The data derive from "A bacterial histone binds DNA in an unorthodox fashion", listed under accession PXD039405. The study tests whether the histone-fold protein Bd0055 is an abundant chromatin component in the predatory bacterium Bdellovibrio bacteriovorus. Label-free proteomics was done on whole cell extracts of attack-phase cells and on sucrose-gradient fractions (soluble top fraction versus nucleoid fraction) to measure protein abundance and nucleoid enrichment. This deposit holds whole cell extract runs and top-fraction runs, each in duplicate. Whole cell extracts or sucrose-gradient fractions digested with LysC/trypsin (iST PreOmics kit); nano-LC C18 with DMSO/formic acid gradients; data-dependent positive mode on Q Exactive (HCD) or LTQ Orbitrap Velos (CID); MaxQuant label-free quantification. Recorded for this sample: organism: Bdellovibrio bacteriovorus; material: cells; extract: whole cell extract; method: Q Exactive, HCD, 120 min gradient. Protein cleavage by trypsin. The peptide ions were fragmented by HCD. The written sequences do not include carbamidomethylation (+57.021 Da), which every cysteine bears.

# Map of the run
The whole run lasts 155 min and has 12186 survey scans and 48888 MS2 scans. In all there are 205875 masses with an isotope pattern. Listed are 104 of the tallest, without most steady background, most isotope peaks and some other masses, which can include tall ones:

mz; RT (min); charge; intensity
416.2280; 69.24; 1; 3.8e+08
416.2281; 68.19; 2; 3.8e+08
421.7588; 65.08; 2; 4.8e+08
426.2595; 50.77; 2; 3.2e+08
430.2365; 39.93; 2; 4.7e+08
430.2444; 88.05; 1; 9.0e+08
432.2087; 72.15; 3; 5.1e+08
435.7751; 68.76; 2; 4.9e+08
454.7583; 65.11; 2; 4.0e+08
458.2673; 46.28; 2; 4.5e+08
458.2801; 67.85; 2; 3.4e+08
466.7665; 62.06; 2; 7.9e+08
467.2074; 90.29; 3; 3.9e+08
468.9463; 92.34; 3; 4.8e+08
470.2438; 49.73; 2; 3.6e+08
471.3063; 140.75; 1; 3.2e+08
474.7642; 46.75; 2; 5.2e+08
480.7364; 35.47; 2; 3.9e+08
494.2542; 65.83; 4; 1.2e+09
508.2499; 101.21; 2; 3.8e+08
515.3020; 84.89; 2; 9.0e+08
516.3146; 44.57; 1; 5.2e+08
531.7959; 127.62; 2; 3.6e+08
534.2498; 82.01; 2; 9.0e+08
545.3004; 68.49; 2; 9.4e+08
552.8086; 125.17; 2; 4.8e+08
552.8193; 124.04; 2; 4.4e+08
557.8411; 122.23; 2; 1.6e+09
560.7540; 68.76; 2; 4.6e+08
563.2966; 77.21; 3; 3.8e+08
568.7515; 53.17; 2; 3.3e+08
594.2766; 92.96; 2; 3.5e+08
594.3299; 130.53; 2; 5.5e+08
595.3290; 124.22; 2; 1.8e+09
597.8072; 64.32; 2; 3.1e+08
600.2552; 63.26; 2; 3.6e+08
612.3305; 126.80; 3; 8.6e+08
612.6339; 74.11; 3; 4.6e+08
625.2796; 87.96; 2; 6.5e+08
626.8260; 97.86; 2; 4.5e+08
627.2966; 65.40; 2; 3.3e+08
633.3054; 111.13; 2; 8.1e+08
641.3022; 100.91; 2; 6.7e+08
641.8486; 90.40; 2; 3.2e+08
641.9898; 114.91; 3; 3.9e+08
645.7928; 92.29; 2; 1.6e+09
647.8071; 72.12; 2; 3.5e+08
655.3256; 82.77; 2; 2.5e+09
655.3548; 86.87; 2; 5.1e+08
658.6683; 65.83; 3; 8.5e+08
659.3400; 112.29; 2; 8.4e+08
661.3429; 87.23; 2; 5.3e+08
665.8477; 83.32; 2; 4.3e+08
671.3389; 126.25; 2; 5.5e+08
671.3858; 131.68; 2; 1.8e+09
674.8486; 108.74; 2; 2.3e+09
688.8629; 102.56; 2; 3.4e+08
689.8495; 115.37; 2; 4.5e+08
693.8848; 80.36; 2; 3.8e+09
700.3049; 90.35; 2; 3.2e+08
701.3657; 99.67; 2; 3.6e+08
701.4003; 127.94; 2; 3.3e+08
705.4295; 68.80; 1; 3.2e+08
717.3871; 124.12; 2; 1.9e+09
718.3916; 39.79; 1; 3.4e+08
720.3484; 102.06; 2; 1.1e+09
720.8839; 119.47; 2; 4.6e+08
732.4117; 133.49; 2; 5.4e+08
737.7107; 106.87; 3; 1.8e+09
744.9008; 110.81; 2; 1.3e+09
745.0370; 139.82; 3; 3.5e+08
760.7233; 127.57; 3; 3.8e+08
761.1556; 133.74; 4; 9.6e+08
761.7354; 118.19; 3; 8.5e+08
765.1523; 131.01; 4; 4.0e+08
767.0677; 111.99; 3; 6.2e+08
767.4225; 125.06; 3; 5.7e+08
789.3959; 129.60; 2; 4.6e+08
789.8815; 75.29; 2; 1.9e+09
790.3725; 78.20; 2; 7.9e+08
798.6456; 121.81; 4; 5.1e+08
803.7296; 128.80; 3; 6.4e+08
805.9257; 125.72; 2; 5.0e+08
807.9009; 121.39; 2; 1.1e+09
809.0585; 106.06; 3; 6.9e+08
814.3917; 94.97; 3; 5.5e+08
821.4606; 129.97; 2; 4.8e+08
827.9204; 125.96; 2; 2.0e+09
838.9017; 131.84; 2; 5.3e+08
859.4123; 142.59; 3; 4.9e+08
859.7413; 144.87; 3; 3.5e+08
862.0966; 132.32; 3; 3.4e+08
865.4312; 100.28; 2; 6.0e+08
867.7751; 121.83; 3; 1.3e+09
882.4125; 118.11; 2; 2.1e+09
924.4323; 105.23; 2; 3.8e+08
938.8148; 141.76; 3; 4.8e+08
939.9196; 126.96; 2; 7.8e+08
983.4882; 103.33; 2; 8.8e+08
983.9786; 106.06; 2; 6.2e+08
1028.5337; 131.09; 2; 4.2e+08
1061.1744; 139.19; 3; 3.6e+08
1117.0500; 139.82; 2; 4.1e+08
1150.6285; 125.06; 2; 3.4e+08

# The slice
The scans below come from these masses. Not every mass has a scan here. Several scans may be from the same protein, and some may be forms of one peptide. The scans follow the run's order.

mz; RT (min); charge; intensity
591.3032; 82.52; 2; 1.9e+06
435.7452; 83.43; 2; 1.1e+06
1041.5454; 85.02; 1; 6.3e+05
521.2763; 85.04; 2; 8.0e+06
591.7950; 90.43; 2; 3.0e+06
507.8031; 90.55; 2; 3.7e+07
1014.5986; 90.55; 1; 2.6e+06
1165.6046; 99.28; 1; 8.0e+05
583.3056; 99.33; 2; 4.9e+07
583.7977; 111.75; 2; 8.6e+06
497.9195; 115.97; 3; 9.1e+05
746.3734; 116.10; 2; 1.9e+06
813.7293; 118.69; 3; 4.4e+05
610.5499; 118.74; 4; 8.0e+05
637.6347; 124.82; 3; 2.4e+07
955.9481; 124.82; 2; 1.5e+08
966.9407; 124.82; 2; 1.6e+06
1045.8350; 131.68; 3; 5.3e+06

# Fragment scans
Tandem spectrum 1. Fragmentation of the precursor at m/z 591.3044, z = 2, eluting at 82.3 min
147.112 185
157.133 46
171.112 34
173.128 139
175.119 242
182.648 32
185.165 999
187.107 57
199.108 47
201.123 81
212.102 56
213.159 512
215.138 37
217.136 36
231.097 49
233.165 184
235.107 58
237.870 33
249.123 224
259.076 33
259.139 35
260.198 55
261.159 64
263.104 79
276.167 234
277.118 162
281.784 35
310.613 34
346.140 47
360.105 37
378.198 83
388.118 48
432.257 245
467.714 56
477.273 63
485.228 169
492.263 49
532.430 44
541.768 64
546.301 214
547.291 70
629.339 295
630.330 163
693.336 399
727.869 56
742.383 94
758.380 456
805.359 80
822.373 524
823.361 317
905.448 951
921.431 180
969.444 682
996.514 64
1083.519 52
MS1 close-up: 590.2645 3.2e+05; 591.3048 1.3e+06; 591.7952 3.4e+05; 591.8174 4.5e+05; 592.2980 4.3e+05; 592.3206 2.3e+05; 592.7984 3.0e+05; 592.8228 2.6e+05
Annotated peaks: 173.13 (internal-VT-CO), 175.12 (y1), 185.17 (a2), 201.12 (internal-VT), 213.16 (b2), 233.17 (internal-LF-CO), 249.12 (internal-FE-CO), 259.14 (y2-NH3), 261.16 (internal-LF), 276.17 (y2), 277.12 (internal-FE), 432.26 (y4), 485.23 (y8++), 541.77 (y9++), 546.30 (y5), 629.34 (y6-CH4SO), 693.34 (y6), 758.38 (y7-CH4SO), 822.37 (y7), 905.45 (y8-CH4SO), 969.44 (y8)
Peptide candidates:
  VLFEM[Oxidation]NGVTR: high

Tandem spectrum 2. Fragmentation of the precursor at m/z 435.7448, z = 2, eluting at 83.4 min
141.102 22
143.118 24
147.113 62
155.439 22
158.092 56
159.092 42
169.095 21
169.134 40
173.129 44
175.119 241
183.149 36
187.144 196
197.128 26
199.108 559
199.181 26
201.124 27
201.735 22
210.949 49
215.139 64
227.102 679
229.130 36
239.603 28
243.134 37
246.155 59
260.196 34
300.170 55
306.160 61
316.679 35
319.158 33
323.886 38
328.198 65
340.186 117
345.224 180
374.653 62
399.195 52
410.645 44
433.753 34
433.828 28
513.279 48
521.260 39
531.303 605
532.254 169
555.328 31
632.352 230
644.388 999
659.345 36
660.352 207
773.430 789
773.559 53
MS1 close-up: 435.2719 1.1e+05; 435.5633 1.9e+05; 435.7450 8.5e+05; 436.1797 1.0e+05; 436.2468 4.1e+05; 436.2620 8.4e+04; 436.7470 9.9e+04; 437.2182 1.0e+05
Annotated peaks: 158.09 (y1-NH3), 159.09 (imm(W)), 175.12 (y1), 199.11 (a2), 215.14 (internal-EL-CO), 227.10 (b2), 229.13 (y2-NH3), 243.13 (internal-EL), 246.16 (y2), 300.17 (internal-LW), 328.20 (y3-NH3), 340.19 (b3), 345.22 (y3), 531.30 (y4), 644.39 (y5), 773.43 (y6)
Peptide candidates:
  PELWVAR: high

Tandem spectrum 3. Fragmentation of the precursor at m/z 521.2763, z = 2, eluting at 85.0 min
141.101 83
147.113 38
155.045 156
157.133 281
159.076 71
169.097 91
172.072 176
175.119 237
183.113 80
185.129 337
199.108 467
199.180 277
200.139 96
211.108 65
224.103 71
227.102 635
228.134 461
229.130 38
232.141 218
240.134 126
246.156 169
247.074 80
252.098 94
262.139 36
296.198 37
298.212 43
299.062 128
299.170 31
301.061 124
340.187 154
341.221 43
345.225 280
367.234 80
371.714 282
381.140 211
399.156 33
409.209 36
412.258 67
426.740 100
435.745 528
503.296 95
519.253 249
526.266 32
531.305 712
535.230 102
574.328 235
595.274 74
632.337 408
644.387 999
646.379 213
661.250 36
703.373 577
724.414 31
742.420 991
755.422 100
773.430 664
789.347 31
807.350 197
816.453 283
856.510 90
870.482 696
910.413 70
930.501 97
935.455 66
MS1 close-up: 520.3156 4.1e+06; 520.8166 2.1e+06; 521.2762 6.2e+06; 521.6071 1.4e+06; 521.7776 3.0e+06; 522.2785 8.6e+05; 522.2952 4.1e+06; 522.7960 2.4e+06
Against scan 2, the neutral mass is about 171.06 Da heavier. Recurring here: that scan's y1, y2, y3, y4, y5 and y6.
Annotated peaks: 155.05 (b2-NH3), 172.07 (b2), 175.12 (y1), 229.13 (y2-NH3), 246.16 (y2), 252.10 (b3-NH3), 340.19 (internal-PEL), 345.23 (y3), 381.14 (b4-NH3), 426.74 (y7-H2O++), 435.75 (y7++), 526.27 (internal-PELW), 531.31 (y4), 644.39 (y5), 755.42 (y6-H2O), 773.43 (y6), 870.48 (y7)
Peptide candidates:
  GNPELWVAR: high

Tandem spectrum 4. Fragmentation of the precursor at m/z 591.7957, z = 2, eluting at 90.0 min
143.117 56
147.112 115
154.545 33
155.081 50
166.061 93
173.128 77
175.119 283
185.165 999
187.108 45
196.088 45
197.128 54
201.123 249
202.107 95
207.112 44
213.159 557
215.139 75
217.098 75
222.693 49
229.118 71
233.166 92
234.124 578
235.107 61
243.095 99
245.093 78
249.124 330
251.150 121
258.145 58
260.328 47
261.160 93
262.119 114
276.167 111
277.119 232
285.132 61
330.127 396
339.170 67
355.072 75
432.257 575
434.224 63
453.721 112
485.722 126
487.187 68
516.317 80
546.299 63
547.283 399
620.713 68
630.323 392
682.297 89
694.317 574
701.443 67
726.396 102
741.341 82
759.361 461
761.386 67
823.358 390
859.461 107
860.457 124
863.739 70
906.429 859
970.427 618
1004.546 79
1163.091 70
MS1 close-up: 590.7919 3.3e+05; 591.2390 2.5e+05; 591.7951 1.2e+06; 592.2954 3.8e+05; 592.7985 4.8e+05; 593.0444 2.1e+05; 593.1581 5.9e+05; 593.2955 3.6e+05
Relative to scan 1, the neutral mass is about 0.98 Da heavier. Shared peaks include that scan's b2, y1, y2 and y4. Moved by the same mass, divided by the ion's charge: that scan's y5 to 547.28, y6 to 694.32, y7 to 823.36, y8 to 970.43, y8++ to 485.72.
Annotated peaks: 173.13 (internal-VT-CO), 175.12 (y1), 185.17 (a2), 201.12 (internal-VT), 213.16 (b2), 233.17 (internal-LF-CO), 249.12 (internal-FE-CO), 258.15 (internal-GVT), 261.16 (internal-LF), 276.17 (y2), 277.12 (internal-FE), 432.26 (y4), 453.72 (y8-CH4SO++), 485.72 (y8++), 547.28 (y5), 630.32 (y6-CH4SO), 694.32 (y6), 759.36 (y7-CH4SO), 823.36 (y7), 906.43 (y8-CH4SO), 970.43 (y8)
Peptide candidates:
  VLFEM[Oxidation]N[Deamidated]GVTR: high

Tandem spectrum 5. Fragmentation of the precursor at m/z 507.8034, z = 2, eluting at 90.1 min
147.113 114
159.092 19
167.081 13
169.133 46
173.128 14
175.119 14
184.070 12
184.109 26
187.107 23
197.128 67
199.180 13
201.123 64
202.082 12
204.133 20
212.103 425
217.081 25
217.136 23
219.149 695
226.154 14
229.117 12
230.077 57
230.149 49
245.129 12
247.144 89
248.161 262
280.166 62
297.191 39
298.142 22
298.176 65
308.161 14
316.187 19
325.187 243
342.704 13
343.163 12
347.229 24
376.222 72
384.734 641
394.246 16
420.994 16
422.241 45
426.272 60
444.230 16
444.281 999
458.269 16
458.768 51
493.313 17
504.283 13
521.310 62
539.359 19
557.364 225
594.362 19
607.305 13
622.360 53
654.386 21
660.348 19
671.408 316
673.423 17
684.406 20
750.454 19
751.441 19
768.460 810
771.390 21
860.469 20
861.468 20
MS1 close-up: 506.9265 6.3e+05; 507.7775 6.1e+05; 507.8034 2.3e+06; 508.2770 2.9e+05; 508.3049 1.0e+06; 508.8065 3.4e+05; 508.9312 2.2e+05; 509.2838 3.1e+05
Annotated peaks: 147.11 (y1), 169.13 (internal-PV-CO), 173.13 (internal-VT-CO), 184.11 (internal-PN-CO), 197.13 (internal-PV), 201.12 (internal-VT), 212.10 (internal-PN), 219.15 (a2), 230.15 (y2-H2O), 245.13 (internal-FP), 247.14 (b2), 248.16 (y2), 280.17 (internal-PVT-H2O), 298.18 (internal-PVT), 325.19 (internal-PNI), 347.23 (y3), 376.22 (y7-NH3++), 384.73 (y7++), 422.24 (internal-PNIP), 426.27 (y4-H2O), 444.28 (y4), 458.27 (y8++), 521.31 (internal-PNIPV), 539.36 (y5-H2O), 557.36 (y5), 654.39 (y6-NH3), 671.41 (y6), 750.45 (y7-H2O), 751.44 (y7-NH3), 768.46 (y7)
Peptide candidates:
  VFPNIPVTK: high

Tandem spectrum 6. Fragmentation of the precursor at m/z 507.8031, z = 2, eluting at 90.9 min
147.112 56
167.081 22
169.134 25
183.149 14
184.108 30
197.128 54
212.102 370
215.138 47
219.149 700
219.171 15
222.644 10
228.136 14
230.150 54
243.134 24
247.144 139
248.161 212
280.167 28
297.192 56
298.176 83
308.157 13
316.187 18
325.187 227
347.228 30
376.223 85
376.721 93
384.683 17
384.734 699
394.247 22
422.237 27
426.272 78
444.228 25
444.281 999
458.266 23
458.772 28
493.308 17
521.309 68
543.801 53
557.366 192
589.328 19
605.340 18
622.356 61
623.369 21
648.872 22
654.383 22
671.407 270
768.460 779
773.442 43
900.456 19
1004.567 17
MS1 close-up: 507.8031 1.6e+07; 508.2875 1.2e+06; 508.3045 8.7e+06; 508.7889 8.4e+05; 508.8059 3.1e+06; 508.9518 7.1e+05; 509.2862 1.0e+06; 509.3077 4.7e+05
Same precursor as scan 5. Recurring here: scan 5's y2, y3, y4, y5, y6, y7, y7++ and y8++.
Annotated peaks: 147.11 (y1), 169.13 (internal-PV-CO), 184.11 (internal-PN-CO), 197.13 (internal-PV), 212.10 (internal-PN), 219.15 (a2), 222.64 (y4++), 228.14 (internal-NI), 230.15 (y2-H2O), 247.14 (b2), 248.16 (y2), 280.17 (internal-PVT-H2O), 298.18 (internal-PVT), 325.19 (internal-PNI), 347.23 (y3), 376.22 (y7-NH3++), 384.73 (y7++), 422.24 (internal-PNIP), 426.27 (y4-H2O), 444.28 (y4), 458.27 (y8++), 521.31 (internal-PNIPV), 557.37 (y5), 622.36 (internal-PNIPVT), 654.38 (y6-NH3), 671.41 (y6), 768.46 (y7)
Peptide candidates:
  VFPNIPVTK: high

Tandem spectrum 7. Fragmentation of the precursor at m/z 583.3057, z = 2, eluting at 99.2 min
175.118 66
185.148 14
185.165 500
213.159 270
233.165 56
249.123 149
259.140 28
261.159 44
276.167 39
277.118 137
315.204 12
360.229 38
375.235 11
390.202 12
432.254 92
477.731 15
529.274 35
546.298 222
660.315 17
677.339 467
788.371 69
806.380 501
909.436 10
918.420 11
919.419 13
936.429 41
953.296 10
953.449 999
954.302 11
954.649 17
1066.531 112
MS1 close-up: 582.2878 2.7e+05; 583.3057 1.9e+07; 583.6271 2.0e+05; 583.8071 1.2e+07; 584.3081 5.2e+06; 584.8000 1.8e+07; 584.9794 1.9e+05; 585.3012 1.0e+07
Relative to scan 1, this peptide measures about 16.00 Da lighter. The peaks in common include that scan's b2, y1, y2, y4 and y5. Moved by the same mass: that scan's y6 to 677.34, y7 to 806.38, y8 to 953.45.
Annotated peaks: 175.12 (y1), 185.17 (a2), 213.16 (b2), 233.17 (internal-LF-CO), 249.12 (internal-FE-CO), 259.14 (y2-NH3), 261.16 (internal-LF), 276.17 (y2), 277.12 (internal-FE), 360.23 (b3), 375.24 (y3), 390.20 (internal-LFE), 432.25 (y4), 529.27 (y5-NH3), 546.30 (y5), 660.32 (y6-NH3), 677.34 (y6), 788.37 (y7-H2O), 806.38 (y7), 936.43 (y8-NH3), 953.45 (y8), 1066.53 (y9)
Peptide candidates:
  VLFEMNGVTR: high

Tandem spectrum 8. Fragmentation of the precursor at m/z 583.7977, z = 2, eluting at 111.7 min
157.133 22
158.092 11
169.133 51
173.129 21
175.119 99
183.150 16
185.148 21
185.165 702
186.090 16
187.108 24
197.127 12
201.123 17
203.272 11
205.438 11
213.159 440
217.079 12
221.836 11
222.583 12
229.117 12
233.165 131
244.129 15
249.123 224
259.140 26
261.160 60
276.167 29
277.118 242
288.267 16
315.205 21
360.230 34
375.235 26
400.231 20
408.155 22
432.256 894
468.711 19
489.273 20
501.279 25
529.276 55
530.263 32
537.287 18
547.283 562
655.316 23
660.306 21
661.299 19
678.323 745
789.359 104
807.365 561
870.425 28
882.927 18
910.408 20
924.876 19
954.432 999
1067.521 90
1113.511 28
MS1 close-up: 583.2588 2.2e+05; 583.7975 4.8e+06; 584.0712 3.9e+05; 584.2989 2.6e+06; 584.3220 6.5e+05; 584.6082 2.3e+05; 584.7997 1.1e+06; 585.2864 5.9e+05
Compared with scan 7, this peptide measures about 0.98 Da heavier. The peaks in common include that scan's b2, b3, y1, y2, y3 and y4. Shifted by that mass: scan 7's y5 to 547.28, y6 to 678.32, y7 to 807.37, y8 to 954.43, y9 to 1067.52.
Annotated peaks: 158.09 (y1-NH3), 173.13 (internal-VT-CO), 175.12 (y1), 185.17 (a2), 201.12 (internal-VT), 213.16 (b2), 233.17 (internal-LF-CO), 249.12 (internal-FE-CO), 259.14 (y2-NH3), 261.16 (internal-LF), 276.17 (y2), 277.12 (internal-FE), 360.23 (b3), 375.24 (y3), 432.26 (y4), 468.71 (y8-H2O++), 489.27 (b4), 529.28 (y5-H2O), 547.28 (y5), 660.31 (y6-H2O), 661.30 (y6-NH3), 678.32 (y6), 789.36 (y7-H2O), 807.37 (y7), 954.43 (y8), 1067.52 (y9)
Peptide candidates:
  VLFEMN[Deamidated]GVTR: high

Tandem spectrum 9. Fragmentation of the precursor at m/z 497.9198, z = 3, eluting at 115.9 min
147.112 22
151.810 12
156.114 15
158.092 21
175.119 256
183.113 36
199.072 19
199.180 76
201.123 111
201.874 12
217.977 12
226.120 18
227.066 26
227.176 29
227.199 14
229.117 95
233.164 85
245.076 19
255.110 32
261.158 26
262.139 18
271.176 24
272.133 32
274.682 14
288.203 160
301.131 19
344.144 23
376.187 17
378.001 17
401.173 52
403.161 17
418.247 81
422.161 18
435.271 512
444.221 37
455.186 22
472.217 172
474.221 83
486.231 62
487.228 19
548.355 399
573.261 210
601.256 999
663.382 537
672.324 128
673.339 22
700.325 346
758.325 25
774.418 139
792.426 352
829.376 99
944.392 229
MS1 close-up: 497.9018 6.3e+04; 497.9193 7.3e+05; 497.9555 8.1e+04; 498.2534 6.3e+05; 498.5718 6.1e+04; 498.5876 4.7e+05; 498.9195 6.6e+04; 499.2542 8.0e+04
Annotated peaks: 158.09 (y1-NH3), 175.12 (y1), 201.12 (internal-EV-CO), 227.07 (internal-ED-H2O), 229.12 (internal-EV), 233.16 (internal-LF-CO), 245.08 (internal-ED), 255.11 (b2-NH3), 261.16 (internal-LF), 271.18 (y2-NH3), 272.13 (b2), 274.68 (y4++), 288.20 (y2), 301.13 (b5++), 344.14 (internal-VED), 376.19 (internal-DLF), 401.17 (b3), 418.25 (y3-NH3), 435.27 (y3), 444.22 (a4), 455.19 (b4-NH3), 472.22 (b4), 486.23 (internal-REAE), 548.36 (y4), 573.26 (a5), 601.26 (b5), 663.38 (y5), 700.33 (b6), 774.42 (y6-H2O), 792.43 (y6), 829.38 (b7), 944.39 (b8)
Peptide candidates:
  DREAEVEDLFLR: high

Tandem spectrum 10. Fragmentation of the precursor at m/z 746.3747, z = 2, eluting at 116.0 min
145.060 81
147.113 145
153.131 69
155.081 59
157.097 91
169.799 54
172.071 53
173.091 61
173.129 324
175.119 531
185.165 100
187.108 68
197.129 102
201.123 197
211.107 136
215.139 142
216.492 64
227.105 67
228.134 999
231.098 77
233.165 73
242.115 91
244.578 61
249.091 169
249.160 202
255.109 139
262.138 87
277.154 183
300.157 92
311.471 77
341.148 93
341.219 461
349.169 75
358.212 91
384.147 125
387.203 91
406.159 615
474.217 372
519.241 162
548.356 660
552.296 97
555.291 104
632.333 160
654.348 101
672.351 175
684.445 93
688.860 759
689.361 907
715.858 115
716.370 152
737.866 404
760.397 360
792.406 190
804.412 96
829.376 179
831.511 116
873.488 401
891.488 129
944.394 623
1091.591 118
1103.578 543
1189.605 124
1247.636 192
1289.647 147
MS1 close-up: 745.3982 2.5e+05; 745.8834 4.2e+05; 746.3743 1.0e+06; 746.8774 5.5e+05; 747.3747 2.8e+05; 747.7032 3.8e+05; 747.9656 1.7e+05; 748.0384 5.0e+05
The same neutral mass as scan 9, in a different charge state and at about the same time. Recurring here: scan 9's b7, b8, y1 and y4.
Annotated peaks: 175.12 (y1), 255.11 (b2-NH3), 300.16 (internal-AEV), 384.15 (b3-NH3), 548.36 (y4), 688.86 (y11++), 689.36 (y11++ isotope), 737.87 (precursor-NH3++), 829.38 (b7), 873.49 (y7-H2O), 891.49 (y7), 944.39 (b8)
Peptide candidates:
  DREAEVEDLFLR: high

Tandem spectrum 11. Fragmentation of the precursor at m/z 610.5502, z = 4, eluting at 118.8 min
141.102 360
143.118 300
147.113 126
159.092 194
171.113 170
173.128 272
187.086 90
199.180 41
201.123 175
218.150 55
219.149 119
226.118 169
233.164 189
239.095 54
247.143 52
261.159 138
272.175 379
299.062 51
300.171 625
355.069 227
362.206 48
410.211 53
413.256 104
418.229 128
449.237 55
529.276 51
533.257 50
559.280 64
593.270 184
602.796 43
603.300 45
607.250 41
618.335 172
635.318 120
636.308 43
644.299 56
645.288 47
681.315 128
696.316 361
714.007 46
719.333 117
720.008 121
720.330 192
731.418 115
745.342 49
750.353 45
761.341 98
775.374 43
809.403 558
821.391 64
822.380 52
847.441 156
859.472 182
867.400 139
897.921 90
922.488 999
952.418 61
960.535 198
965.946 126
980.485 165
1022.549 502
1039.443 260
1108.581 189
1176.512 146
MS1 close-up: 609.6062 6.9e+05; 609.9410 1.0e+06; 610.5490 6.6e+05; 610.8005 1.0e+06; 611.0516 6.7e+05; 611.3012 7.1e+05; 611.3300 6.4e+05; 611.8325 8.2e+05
Annotated peaks: 143.12 (a2), 147.11 (y1), 159.09 (imm(W)), 171.11 (b2), 362.21 (y3), 449.24 (y4), 635.32 (y5), 644.30 (y16+++), 719.33 (y18+++), 750.35 (y6), 775.37 (y13++), 821.39 (y7), 952.42 (y8), 965.95 (y16++), 1039.44 (y9), 1176.51 (y10)
Peptide candidates:
  GLIPQHEDLFIHSMADWSSQK: high
Likely interfering peptide: IWIIYDAEAK (2+), giving 218.15 (y2), 300.17 (b2), 413.26 (b3), 418.23 (y4), 533.26 (y5), 809.40 (y7), 922.49 (y8)

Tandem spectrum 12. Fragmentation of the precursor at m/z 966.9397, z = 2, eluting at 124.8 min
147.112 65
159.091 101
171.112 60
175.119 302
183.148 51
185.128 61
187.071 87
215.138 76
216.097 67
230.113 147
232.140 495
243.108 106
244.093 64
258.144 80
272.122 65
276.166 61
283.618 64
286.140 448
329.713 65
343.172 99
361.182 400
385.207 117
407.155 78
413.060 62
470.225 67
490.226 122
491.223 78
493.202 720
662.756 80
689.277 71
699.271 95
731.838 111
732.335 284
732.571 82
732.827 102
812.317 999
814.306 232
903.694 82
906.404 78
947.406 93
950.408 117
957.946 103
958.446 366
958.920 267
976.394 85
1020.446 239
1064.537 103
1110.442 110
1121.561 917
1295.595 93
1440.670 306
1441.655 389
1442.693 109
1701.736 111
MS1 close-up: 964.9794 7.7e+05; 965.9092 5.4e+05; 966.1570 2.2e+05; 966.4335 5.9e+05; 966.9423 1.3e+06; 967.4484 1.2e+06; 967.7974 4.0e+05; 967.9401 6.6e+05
Annotated peaks: 171.11 (internal-GL), 175.12 (y1), 187.07 (internal-EG), 232.14 (y2), 243.11 (b3), 343.17 (y3-H2O), 361.18 (y3), 490.23 (y4), 493.20 (b5), 812.32 (b8), 1121.56 (y10), 1440.67 (y13), 1701.74 (b16)
Peptide candidates:
  GANLDFGDYGLQAVEEGR with a sodium ion in place of a proton (+21.982 Da); the site is not settled: low

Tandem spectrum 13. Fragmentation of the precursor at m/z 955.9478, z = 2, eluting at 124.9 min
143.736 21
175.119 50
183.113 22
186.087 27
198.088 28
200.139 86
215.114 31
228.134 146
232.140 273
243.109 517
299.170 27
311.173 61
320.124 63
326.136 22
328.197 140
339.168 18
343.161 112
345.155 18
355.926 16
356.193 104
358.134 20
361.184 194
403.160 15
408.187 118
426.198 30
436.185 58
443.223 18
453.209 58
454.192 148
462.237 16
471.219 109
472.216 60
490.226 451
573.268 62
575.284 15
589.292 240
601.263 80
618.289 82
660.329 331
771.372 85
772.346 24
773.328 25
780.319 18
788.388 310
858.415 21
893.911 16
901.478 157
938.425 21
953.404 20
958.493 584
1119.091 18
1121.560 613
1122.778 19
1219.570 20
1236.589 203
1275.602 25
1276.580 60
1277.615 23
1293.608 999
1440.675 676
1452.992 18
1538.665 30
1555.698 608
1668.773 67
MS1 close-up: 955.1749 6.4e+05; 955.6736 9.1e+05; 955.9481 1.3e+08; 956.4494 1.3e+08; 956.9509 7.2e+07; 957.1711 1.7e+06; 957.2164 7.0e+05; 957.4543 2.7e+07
Annotated peaks: 175.12 (y1), 186.09 (internal-AN), 200.14 (internal-NL-CO), 215.11 (a3), 228.13 (internal-NL), 232.14 (y2), 243.11 (b3), 299.17 (internal-ANL), 320.12 (internal-DFG), 328.20 (a4), 339.17 (b4-NH3), 343.16 (internal-NLD), 356.19 (b4), 361.18 (y3), 443.22 (a5), 453.21 (b5-H2O), 454.19 (b5-NH3), 462.24 (internal-YGLQ), 471.22 (b5), 472.22 (y4-H2O), 490.23 (y4), 589.29 (y5), 601.26 (b6-NH3), 618.29 (b6), 660.33 (y6), 788.39 (y7), 901.48 (y8), 953.40 (b9), 958.49 (y9), 1121.56 (y10), 1219.57 (y11-NH3), 1236.59 (y11), 1275.60 (y12-H2O), 1276.58 (y12-NH3), 1293.61 (y12), 1440.68 (y13), 1538.67 (y14-NH3), 1555.70 (y14), 1668.77 (y15)
Peptide candidates:
  GANLDFGDYGLQAVEEGR: high

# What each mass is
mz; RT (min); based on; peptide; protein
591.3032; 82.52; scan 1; VLFEM[Oxidation]NGVTR; rplP
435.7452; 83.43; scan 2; PELWVAR; rplP
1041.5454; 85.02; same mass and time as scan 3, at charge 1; GNPELWVAR; rplP
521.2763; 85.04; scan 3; GNPELWVAR; rplP
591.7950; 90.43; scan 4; VLFEM[Oxidation]N[Deamidated]GVTR; rplP
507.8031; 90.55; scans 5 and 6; VFPNIPVTK; rplP
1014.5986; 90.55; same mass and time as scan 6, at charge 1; VFPNIPVTK; rplP
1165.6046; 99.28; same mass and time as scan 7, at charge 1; VLFEMNGVTR; rplP
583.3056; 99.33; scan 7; VLFEMNGVTR; rplP
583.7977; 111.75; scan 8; VLFEMN[Deamidated]GVTR; rplP
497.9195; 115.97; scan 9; DREAEVEDLFLR; fliL
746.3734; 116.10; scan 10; DREAEVEDLFLR; fliL
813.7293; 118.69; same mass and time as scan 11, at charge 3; GLIPQHEDLFIHSMADWSSQK; fliL
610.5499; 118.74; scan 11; GLIPQHEDLFIHSMADWSSQK; fliL
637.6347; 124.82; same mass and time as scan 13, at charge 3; GANLDFGDYGLQAVEEGR; rplP
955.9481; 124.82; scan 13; GANLDFGDYGLQAVEEGR; rplP
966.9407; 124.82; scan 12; GANLDFGDYGLQAVEEGR + a sodium ion in place of a proton (+21.982 Da) (site open) (only a guess); rplP, if the peptide is right
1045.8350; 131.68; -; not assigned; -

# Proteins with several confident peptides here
- Scans 1, 2, 3, 4, 5, 6, 7, 8 and 13: 5 peptides of Large ribosomal subunit protein uL16 (rplP, Q6MJ21). These scans cover residues 24-41, 68-76, 88-96 and 102-111 of its 135 residues. Scan 12 may belong here too.
- Scans 9, 10 and 11: 2 peptides of Flagellar protein FliL (fliL, Q6MPP4). These scans cover residues 159-179 and 242-253 of its 301 residues.